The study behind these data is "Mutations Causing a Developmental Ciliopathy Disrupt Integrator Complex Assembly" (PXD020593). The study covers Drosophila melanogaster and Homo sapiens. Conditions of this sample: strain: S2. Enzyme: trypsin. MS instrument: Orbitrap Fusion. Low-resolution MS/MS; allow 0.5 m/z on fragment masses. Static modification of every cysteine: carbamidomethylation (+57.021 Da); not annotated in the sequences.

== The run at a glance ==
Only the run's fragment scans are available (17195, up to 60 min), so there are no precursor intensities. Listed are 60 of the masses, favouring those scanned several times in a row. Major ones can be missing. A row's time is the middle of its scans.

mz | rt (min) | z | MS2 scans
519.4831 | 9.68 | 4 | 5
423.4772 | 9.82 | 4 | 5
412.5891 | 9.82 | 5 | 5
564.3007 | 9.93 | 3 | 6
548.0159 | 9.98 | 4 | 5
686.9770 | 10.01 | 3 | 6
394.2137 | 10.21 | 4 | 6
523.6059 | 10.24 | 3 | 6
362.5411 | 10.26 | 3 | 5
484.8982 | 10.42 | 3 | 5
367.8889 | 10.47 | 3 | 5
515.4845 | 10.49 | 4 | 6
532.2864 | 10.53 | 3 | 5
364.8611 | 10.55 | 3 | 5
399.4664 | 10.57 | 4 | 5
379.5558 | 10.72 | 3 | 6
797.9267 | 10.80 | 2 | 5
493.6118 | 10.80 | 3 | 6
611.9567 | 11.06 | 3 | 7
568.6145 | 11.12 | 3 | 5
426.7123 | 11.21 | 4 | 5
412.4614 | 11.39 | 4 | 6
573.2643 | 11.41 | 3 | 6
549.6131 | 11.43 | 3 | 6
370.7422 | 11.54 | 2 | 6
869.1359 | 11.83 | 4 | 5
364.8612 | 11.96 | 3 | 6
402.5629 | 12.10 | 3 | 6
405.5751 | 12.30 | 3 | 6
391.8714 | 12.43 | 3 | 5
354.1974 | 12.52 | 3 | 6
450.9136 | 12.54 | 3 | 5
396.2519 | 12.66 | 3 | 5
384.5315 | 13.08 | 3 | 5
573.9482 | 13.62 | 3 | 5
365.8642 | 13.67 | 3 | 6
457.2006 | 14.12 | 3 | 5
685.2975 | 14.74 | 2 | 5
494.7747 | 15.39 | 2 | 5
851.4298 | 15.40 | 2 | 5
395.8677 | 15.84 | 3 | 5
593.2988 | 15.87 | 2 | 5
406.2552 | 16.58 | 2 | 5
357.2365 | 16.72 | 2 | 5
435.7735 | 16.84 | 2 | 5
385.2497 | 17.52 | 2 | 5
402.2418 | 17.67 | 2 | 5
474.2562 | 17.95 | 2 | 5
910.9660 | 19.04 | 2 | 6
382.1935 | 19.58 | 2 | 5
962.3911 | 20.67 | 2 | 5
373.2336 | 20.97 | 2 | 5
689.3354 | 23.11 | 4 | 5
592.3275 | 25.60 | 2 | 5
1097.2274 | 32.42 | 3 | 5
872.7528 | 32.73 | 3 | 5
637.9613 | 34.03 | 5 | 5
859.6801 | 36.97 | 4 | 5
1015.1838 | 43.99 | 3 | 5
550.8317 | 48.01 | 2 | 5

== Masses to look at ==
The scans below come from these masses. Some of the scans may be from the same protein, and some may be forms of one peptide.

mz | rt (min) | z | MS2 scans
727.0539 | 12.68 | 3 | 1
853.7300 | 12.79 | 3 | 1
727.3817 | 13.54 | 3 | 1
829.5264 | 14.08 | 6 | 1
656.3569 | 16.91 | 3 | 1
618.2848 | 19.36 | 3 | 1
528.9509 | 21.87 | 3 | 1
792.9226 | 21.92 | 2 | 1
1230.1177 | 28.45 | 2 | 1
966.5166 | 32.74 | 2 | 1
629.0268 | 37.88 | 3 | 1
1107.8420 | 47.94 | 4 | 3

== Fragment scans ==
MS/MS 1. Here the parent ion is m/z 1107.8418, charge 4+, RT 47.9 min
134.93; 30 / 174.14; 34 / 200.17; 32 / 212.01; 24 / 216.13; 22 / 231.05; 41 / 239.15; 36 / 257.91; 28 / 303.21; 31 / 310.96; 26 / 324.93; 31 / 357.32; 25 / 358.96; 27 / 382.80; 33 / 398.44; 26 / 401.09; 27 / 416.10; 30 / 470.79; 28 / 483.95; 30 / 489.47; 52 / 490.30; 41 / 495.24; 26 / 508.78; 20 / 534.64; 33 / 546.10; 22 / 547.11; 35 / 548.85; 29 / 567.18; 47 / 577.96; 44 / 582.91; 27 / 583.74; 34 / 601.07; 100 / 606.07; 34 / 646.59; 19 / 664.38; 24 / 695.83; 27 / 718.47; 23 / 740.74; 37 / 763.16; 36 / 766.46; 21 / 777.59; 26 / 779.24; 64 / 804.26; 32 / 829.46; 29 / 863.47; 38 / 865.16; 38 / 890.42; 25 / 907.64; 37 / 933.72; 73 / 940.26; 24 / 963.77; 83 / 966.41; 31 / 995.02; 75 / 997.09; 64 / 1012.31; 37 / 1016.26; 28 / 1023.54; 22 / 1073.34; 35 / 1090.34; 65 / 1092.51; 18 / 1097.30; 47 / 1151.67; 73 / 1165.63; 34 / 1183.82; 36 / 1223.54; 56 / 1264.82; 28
Interpreted peaks: none
Candidates, best first: not identified

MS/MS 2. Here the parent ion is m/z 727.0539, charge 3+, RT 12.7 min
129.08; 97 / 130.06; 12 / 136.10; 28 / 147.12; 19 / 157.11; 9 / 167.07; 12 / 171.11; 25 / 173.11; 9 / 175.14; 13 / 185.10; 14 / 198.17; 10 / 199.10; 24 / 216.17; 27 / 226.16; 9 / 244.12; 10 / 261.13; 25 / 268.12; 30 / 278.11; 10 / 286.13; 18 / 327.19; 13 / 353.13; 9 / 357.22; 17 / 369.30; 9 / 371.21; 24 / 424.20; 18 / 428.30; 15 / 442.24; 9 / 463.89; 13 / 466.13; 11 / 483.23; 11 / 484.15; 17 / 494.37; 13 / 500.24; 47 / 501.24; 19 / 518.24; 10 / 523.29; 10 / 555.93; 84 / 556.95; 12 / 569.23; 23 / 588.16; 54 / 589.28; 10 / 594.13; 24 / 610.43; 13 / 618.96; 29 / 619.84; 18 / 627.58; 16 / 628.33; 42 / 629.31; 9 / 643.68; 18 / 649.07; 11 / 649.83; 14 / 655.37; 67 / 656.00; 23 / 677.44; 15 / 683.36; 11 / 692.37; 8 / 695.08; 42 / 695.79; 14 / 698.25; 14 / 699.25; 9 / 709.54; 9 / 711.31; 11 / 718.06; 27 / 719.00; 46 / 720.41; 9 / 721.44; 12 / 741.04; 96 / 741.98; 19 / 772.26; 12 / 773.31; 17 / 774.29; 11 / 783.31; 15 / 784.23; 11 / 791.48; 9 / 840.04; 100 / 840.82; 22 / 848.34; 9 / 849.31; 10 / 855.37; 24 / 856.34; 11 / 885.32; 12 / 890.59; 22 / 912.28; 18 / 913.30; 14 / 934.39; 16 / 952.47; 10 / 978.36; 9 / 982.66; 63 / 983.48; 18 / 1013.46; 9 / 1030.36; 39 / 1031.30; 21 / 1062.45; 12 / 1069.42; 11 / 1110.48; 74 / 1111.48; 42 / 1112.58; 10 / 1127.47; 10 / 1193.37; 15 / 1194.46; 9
Interpreted peaks: 175.14: y1 +R, 500.24: y4 +PNN, 628.33: y5 +K, 855.37: y8 +GAV, 1013.46: y10 +SA, 1110.48: y11 +P, 555.93: y11^2, 649.07: y13^2 +SV, 741.04: y15^2 +PS, 791.48: y16^2 +T, 840.04: y17^2 +P, 890.59: y18^2 +T, 982.66: y20^2 +PS, 655.37: y20^3, 216.17: b2 +SK, 442.24: b9^2, 1069.42: b11 +SV, 627.58: b13^2 +PS, 199.10: b2-NH3, 952.47: b10-H2O, 157.11: y1-H2O or b3^2, 483.23: b5-H2O or y4-NH3, 629.31: y5 isotope, 856.34: y8 isotope, 1111.48: y11 isotope
Candidates, best first:
1. SKPSTPTPSSVPSAGAVKPNNR 0.99

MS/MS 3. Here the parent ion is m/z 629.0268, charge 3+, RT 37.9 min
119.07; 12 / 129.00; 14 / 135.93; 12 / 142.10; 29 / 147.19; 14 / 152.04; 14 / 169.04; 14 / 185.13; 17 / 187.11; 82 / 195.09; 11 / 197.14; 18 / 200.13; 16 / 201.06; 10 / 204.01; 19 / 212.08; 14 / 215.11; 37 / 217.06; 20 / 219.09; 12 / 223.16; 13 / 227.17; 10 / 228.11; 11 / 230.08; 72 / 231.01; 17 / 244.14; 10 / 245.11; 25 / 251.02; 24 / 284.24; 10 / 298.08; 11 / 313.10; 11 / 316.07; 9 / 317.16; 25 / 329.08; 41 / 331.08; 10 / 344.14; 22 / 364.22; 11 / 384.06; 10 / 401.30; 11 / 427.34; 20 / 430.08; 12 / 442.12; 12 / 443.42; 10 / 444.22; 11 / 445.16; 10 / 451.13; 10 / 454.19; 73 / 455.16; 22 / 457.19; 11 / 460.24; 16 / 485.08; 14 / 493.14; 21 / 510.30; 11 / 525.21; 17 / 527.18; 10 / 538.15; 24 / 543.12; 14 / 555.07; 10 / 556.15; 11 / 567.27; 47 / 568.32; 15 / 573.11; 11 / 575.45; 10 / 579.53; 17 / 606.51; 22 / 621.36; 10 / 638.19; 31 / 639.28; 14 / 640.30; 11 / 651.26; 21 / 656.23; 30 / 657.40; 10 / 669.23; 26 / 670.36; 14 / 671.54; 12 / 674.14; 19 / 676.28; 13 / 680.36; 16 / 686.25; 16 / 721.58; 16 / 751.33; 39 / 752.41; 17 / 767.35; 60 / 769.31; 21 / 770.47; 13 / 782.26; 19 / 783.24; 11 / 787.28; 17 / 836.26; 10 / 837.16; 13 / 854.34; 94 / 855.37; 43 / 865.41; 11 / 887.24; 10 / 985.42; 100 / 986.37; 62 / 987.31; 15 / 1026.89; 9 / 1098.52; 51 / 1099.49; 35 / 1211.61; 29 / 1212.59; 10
Interpreted peaks: 204.01: y2 +GK, 317.16: y3 +L, 454.19: y4 +H, 567.27: y5 +L, 284.24: y5^2, 680.36: y6 +I, 767.35: y7 +S, 854.34: y8 +S, 985.42: y9 +M, 493.14: y9^2, 329.08: y9^3, 1098.52: y10 +I, 1211.61: y11 +L, 606.51: y11^2, 721.58: y13^2 +VM, 215.11: b2 +LT, 316.07: b3 +T, 444.22: b4 +Q, 543.12: b5 +V, 787.28: b7 +ML, 129.00: y1-H2O, 298.08: b3-H2O, 525.21: b5-H2O, 656.23: b6-H2O, 769.31: b7-H2O, 187.11: a2, 455.16: y4 isotope, 568.32: y5 isotope, 657.40: b6-H2O isotope, 770.47: b7-H2O isotope, 855.37: y8 isotope, 986.37: y9 isotope, 1099.49: y10 isotope, 1212.59: y11 isotope
Candidates, best first:
1. LTTQVMLIMSSILHLGK 0.99

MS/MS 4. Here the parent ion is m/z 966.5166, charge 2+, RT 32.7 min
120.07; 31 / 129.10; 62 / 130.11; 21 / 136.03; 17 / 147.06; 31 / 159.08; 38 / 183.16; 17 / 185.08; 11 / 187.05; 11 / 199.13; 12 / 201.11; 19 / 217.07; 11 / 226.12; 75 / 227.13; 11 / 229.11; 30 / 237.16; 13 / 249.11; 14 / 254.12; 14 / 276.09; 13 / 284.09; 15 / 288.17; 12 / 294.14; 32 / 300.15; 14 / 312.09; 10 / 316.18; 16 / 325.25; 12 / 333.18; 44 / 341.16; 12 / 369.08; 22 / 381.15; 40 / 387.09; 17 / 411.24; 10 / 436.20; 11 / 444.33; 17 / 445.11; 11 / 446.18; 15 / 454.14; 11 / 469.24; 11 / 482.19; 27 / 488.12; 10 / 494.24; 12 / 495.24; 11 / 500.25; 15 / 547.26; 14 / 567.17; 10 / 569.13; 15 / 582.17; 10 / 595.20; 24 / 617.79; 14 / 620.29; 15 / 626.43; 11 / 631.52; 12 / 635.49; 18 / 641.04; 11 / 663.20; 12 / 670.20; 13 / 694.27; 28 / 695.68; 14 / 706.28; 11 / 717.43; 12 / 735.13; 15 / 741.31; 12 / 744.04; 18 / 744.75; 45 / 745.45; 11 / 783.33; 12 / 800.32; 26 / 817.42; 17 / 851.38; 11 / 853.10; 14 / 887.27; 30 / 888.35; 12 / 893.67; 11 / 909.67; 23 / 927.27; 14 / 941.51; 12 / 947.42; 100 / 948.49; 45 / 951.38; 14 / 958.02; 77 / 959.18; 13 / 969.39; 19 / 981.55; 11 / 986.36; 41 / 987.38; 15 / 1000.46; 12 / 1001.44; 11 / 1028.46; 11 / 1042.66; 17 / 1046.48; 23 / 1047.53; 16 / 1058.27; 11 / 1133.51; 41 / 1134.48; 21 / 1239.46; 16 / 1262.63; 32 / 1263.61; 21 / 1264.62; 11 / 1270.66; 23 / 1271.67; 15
Interpreted peaks: 147.06: y1 +K, 333.18: y2 +W, 446.18: y3 +L, 547.26: y4 +T, 694.27: y5 +F, 951.38: y7 +WA, 1262.63: y10 +PTI, 744.75: y12^2 +PK, 217.07: b2 +ES, 670.20: b6, 981.55: b9 +PTI, 129.10: y1-H2O, 199.13: b2-H2O, 312.09: b3-H2O, 851.38: b8-NH3, 120.07: imm(F), 159.08: imm(W), 1263.61: y10 isotope
Candidates, best first:
1. ESLDPKPTIWAFTLWK 0.99

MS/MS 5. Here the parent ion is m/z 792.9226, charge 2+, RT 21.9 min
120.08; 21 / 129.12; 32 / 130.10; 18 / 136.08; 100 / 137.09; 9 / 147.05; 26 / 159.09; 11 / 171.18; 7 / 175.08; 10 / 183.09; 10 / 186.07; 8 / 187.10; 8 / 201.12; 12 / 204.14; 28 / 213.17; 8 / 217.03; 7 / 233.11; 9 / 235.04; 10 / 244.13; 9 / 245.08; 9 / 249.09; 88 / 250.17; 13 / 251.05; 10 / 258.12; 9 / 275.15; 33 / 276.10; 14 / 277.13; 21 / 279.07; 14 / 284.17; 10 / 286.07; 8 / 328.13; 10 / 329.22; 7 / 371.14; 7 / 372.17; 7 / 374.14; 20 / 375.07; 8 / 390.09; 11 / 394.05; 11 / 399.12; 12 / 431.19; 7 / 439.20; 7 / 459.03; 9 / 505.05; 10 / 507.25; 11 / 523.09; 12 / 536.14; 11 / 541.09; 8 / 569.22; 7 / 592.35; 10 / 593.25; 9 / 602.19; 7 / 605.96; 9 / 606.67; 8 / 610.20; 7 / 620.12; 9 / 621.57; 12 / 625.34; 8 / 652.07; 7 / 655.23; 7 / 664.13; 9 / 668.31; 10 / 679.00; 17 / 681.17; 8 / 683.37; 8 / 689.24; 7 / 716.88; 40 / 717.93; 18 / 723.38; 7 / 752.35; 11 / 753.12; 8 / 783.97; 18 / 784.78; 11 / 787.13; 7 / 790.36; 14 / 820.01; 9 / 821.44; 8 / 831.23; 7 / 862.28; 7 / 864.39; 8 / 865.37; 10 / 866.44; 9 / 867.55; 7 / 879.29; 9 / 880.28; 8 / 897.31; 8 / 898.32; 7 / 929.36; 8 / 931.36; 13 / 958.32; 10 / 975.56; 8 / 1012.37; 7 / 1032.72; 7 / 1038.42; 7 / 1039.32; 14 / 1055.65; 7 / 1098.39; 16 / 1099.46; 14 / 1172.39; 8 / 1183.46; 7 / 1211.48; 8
Interpreted peaks: 147.05: y1 +K, 204.14: y2 +G, 275.15: y3 +A, 374.14: y4 +V, 1055.65: y9, 679.00: y12^2 +DSV, 431.19: b4, 1098.39: b9, 1211.48: b10 +I, 129.12: y1-H2O, 186.07: y2-H2O, 258.12: y3-NH3, 1038.42: y9-NH3, 668.31: b6-H2O, 201.12: a2, 783.97: precursor-H2O^2, 159.09: imm(W)
Candidates, best first:
1. LDDSVREPWIVAGK 0.99

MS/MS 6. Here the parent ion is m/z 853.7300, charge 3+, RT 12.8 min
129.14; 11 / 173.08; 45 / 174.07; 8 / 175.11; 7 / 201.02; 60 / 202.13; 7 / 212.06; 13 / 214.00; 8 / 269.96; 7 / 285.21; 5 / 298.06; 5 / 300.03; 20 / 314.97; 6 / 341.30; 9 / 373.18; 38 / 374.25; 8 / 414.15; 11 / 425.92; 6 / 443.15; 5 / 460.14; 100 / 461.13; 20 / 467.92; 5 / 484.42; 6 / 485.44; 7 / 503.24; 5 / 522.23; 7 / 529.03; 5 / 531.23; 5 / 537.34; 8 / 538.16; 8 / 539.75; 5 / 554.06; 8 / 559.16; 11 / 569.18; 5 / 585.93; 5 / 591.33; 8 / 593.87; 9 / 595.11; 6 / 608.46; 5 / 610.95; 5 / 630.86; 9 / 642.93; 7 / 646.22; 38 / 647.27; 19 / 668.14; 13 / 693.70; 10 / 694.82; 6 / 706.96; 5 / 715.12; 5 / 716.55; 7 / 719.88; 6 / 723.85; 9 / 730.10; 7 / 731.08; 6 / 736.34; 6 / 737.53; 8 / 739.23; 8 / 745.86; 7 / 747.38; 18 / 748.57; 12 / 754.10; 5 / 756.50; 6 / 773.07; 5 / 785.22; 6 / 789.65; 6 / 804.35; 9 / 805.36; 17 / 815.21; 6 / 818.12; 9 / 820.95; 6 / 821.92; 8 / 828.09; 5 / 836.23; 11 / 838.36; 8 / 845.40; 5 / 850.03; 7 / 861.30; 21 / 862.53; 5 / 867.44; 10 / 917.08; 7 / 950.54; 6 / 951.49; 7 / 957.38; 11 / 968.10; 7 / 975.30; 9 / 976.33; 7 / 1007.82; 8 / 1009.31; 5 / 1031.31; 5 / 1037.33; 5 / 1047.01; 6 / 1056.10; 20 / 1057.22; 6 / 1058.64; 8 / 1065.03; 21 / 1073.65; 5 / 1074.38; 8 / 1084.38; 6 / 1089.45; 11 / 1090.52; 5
Interpreted peaks: 373.18: y3 +PTR, 460.14: y4 +S, 559.16: y5 +V, 646.22: y6 +S, 747.38: y7 +T, 861.30: y8 +N, 975.30: y9 +N, 1089.45: y10 +N, 201.02: b2 +TV, 300.03: b3 +V, 414.15: b4 +N, 739.23: b7 +PNN, 443.15: y4-NH3, 693.70: y13-H2O^2, 836.23: b8-NH3, 173.08: a2, 957.38: b18^2 or y9-H2O, 374.25: y3 isotope, 461.13: y4 isotope, 647.27: y6 isotope, 976.33: y9 isotope, 1090.52: y10 isotope
Candidates, best first:
1. TVVNPNNNNTSNSNNNNTSVSPTR 0.99

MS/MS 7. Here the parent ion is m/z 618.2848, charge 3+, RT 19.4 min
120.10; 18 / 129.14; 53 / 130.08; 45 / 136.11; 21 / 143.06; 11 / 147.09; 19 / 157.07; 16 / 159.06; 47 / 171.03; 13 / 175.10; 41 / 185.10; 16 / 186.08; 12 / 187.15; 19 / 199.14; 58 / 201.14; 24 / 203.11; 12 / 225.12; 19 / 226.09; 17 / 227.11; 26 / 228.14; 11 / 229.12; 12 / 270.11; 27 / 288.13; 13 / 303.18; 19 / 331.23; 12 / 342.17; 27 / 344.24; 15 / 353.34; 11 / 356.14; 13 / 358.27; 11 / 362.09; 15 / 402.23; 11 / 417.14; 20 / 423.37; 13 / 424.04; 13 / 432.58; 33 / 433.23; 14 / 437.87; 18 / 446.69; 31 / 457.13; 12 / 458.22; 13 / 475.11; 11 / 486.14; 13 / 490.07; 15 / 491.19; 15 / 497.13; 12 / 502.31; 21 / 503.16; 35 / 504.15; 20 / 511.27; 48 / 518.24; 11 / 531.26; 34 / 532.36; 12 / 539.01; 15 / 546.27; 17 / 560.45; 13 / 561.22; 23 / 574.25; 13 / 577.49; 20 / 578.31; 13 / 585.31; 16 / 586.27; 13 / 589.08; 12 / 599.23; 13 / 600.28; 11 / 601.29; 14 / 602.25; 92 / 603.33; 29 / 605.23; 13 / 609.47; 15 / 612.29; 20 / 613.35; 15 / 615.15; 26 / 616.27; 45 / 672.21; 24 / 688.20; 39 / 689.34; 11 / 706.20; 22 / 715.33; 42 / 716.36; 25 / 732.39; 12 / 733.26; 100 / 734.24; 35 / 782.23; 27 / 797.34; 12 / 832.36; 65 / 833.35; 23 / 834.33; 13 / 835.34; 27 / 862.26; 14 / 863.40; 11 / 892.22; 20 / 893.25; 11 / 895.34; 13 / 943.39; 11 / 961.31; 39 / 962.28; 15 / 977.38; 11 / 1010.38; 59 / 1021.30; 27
Interpreted peaks: 175.10: y1 +R, 417.14: y3 +LE, 531.26: y4 +N, 602.25: y5 +A, 733.26: y6 +M, 832.36: y7 +V, 961.31: y8 +E, 574.25: y9^2 +W, 225.12: b2 +SH, 362.09: b3 +H, 605.23: b5 +EN, 303.18: b5^2, 706.20: b6 +T, 892.22: b7 +W, 446.69: b7^2, 1021.30: b8 +E, 511.27: b8^2, 157.07: y1-H2O, 715.33: y6-H2O, 688.20: b6-H2O, 159.06: imm(W), 532.36: y4 isotope, 603.33: y5 isotope, 689.34: b6-H2O isotope, 716.36: y6-H2O isotope, 734.24: y6 isotope, 833.35: y7 isotope, 893.25: b7 isotope, 962.28: y8 isotope
Candidates, best first:
1. SHHENTWEVMANLER 0.99

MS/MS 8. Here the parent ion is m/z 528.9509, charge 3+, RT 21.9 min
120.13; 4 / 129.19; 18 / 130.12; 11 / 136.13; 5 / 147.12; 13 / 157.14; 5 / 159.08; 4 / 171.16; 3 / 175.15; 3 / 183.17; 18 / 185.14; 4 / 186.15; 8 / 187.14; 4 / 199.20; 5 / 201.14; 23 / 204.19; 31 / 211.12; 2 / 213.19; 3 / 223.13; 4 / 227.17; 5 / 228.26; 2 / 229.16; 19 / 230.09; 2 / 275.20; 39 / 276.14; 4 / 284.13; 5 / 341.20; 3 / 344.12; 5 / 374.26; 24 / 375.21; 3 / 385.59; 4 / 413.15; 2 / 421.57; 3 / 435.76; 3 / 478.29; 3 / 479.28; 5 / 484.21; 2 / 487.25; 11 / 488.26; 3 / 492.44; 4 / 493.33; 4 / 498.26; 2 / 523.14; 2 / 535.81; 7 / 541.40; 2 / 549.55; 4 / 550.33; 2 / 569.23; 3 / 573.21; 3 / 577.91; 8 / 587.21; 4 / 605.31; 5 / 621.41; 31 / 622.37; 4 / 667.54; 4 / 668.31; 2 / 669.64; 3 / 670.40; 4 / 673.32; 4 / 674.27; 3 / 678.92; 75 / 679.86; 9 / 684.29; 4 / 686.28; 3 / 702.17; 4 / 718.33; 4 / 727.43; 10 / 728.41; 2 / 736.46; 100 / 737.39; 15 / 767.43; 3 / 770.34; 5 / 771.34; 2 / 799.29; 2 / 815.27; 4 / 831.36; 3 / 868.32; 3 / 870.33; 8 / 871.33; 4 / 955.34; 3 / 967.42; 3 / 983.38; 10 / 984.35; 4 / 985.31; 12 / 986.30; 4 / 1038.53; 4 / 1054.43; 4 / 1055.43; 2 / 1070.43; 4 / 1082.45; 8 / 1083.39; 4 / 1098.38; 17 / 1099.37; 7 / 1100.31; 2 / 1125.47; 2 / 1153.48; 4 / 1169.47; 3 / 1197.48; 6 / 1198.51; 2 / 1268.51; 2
The same neutral mass as scan 5, at another charge and at about the same time. Shared peaks include scan 5's y1, y2, y3, y4 and y12^2.
Interpreted peaks: 147.12: y1 +K, 204.19: y2 +G, 275.20: y3 +A, 374.26: y4 +V, 487.25: y5 +I, 673.32: y6 +W, 577.91: y10^2, 621.41: y11^2 +S, 678.92: y12^2 +D, 736.46: y13^2 +D, 229.16: b2 +LD, 344.12: b3 +D, 686.28: b6 +SVR, 186.15: y2-H2O, 727.43: y13-H2O^2, 211.12: b2-H2O, 413.15: b4-H2O, 201.14: a2, 129.19: y1-H2O or y3-H2O^2, 159.08: imm(W), 375.21: y4 isotope, 488.26: y5 isotope
Candidates, best first:
1. LDDSVREPWIVAGK 0.99

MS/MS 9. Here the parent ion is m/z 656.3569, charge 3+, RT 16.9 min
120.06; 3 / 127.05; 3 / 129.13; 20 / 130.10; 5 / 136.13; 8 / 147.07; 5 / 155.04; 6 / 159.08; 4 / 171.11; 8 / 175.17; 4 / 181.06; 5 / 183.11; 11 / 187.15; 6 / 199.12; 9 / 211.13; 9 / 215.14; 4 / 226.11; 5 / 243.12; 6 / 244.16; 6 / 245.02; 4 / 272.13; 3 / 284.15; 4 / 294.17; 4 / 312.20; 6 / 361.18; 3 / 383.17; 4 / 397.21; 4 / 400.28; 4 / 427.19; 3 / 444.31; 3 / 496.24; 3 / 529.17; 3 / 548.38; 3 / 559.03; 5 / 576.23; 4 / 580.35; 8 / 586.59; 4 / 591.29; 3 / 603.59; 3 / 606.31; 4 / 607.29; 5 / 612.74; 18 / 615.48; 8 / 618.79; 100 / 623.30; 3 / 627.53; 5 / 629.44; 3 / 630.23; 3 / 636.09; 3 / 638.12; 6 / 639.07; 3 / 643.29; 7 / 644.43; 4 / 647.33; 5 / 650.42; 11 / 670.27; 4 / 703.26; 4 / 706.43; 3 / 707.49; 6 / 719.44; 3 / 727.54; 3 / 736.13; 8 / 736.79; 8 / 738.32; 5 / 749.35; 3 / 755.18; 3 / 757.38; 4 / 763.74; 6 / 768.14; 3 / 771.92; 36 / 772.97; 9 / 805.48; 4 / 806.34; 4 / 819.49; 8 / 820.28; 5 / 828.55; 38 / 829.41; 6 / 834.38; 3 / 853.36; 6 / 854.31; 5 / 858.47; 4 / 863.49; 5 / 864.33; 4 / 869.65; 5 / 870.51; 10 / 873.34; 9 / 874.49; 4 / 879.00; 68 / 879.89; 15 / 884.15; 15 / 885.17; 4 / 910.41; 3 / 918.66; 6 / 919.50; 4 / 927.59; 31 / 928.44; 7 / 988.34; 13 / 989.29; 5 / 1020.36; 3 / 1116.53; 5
Interpreted peaks: 147.07: y1 +K, 400.28: y3 +RP, 529.17: y4 +E, 643.29: y5 +N, 873.34: y7 +TE, 988.34: y8 +D, 1116.53: y9 +K, 615.48: y10^2 +L, 736.13: y12^2 +NQ, 771.92: y13^2 +A, 828.55: y14^2 +L, 879.00: y15^2 +T, 927.59: y16^2 +P, 618.79: y16^3, 211.13: b2 +LP, 312.20: b3 +T, 496.24: b5 +LA, 738.32: b7 +NQ, 129.13: y1-H2O, 612.74: y16-H2O^3, 183.11: a2, 284.15: a3, 650.42: precursor-H2O^3, 644.43: y5 isotope, 874.49: y7 isotope, 989.29: y8 isotope
Candidates, best first:
1. LPTLANQLKDTENERPK 0.99

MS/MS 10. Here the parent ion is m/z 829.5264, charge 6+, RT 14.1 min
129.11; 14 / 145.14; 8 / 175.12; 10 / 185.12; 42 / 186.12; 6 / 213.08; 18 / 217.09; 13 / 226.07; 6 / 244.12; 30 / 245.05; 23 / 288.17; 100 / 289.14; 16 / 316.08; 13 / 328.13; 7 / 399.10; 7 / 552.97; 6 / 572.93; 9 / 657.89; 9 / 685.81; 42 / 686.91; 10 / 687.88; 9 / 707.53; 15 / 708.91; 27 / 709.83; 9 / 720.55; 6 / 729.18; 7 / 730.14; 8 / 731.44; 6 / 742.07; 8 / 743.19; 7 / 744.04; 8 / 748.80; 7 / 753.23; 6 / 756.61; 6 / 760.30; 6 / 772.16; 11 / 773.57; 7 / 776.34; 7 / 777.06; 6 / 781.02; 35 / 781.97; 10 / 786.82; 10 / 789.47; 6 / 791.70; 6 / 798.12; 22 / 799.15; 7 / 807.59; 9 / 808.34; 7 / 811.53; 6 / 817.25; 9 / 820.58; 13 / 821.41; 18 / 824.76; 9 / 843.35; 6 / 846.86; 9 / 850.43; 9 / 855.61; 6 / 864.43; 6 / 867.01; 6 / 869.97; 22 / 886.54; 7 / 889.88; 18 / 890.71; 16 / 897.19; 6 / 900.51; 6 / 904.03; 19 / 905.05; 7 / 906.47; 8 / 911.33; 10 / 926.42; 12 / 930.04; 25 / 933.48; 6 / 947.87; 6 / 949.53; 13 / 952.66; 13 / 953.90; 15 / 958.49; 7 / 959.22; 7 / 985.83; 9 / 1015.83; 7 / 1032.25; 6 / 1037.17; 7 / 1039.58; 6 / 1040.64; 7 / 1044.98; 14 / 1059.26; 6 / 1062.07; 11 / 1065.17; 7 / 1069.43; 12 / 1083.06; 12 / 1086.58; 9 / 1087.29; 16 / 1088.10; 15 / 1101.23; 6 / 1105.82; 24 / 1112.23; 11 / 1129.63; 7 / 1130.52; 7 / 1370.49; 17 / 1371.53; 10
Interpreted peaks: none
Candidates, best first: unidentified

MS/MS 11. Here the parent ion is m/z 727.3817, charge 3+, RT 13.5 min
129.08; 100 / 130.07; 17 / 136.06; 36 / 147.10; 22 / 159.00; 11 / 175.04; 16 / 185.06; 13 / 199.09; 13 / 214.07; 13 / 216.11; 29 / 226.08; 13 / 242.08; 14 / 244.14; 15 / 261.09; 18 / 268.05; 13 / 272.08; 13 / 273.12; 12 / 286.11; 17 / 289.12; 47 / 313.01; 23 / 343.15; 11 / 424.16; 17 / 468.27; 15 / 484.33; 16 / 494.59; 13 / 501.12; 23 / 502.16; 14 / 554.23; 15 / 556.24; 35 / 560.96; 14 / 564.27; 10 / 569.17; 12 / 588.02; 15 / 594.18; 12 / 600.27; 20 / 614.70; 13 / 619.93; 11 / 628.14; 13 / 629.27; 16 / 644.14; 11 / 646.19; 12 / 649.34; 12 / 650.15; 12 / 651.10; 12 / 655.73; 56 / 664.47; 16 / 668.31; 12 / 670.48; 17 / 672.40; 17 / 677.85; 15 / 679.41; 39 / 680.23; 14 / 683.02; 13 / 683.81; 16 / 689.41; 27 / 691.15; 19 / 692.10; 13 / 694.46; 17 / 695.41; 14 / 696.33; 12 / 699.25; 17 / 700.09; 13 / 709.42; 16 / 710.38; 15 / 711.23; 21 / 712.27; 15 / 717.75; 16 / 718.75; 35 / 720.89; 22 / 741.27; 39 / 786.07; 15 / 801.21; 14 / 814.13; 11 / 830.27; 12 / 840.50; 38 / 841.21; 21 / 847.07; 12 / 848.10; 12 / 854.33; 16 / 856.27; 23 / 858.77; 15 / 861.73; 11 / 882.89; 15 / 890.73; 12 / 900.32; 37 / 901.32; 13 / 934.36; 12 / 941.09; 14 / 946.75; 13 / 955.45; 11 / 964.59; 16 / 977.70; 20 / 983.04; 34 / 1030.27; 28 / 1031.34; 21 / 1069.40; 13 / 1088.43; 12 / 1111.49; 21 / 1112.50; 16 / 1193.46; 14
Against scan 2, the neutral mass is about 0.98 Da heavier. Shared peaks include that scan's b2, b11, y1, y11^2, y13^2, y15^2, y20^2 and y20^3.
Interpreted peaks: 175.04: y1 +R, 289.12: y2 +N, 629.27: y5 +KPN[Deamidated], 856.27: y8 +GAV, 1111.49: y11 +PSA, 556.24: y11^2, 649.34: y13^2 +SV, 741.27: y15^2 +PS, 934.36: y19^2, 983.04: y20^2 +P, 655.73: y20^3, 216.11: b2 +SK, 313.01: b3 +P, 699.25: b7, 1069.40: b11, 691.15: b15^2, 501.12: y4 or b5, 840.50: y17^2 or b18^2, 1112.50: y11 isotope
Candidates, best first:
1. SKPSTPTPSSVPSAGAVKPN[Deamidated]NR 0.90
2. SKPSTPTPSSVPSAGAVKPNN[Deamidated]R 0.10
Positional isomers that this scan does not fully resolve.

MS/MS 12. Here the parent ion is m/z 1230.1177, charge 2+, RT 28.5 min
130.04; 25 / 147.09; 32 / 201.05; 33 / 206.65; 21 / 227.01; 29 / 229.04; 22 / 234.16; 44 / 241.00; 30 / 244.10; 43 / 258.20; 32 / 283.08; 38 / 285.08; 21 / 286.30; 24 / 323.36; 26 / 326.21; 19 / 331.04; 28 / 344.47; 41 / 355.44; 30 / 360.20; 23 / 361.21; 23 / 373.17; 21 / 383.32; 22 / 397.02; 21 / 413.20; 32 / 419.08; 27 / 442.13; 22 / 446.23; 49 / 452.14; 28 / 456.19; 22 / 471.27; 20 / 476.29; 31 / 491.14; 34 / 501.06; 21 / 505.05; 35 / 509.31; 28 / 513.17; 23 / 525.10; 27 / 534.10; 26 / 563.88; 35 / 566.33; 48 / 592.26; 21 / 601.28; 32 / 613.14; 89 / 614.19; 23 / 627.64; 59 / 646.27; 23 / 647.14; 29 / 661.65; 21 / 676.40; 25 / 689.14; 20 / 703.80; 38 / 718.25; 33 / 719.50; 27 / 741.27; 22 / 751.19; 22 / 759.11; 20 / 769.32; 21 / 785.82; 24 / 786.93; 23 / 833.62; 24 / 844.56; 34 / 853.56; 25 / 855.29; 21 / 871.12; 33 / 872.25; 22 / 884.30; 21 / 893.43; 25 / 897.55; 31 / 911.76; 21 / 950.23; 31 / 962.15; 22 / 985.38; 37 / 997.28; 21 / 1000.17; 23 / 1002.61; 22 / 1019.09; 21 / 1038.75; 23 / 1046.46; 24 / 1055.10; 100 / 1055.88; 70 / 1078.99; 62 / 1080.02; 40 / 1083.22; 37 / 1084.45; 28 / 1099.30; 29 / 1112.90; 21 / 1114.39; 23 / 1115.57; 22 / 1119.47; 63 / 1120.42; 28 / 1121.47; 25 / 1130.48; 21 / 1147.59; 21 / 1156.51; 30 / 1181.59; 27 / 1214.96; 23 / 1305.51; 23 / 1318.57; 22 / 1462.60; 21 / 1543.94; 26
Interpreted peaks: 147.09: y1 +K, 234.16: y2 +S, 446.23: y4 +PD, 676.40: y6 +DD, 871.12: y16^2, 201.05: b2 +SI, 534.10: b5 +FGE, 719.50: b7 +NA, 1130.48: b11, 950.23: b18^2, 130.04: y1-NH3, 855.29: y8-NH3
Candidates, best first:
1. SIFGENALANLSIEKPVDDPDSK 0.98

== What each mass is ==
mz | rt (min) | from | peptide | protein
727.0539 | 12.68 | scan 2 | SKPSTPTPSSVPSAGAVKPNNR | Chro
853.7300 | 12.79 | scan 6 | TVVNPNNNNTSNSNNNNTSVSPTR | Chro
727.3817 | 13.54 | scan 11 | SKPSTPTPSSVPSAGAVKPN[Deamidated]NR (site uncertain) | Chro
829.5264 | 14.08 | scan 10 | no label | -
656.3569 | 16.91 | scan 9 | LPTLANQLKDTENERPK | Chro
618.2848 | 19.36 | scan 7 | SHHENTWEVMANLER | Chro
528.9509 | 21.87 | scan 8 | LDDSVREPWIVAGK | Chro
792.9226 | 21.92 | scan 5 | LDDSVREPWIVAGK | Chro
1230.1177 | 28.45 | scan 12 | SIFGENALANLSIEKPVDDPDSK | betaCOP
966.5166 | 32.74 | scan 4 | ESLDPKPTIWAFTLWK | Chro
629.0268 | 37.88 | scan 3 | LTTQVMLIMSSILHLGK | betaCOP
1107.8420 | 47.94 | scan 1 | no label | -

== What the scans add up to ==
- Scans 2, 4, 5, 6, 7, 8, 9 and 11: 6 peptides of SD06626p (Chro, Q8T9D1). These scans cover residues 63-78, 102-115, 138-161, 168-206 and 248-262 of its 926 residues.
- Scans 3 and 12: 2 peptides of Coatomer subunit beta (betaCOP, P45437). These scans cover residues 593-609 and 909-931 of its 964 residues.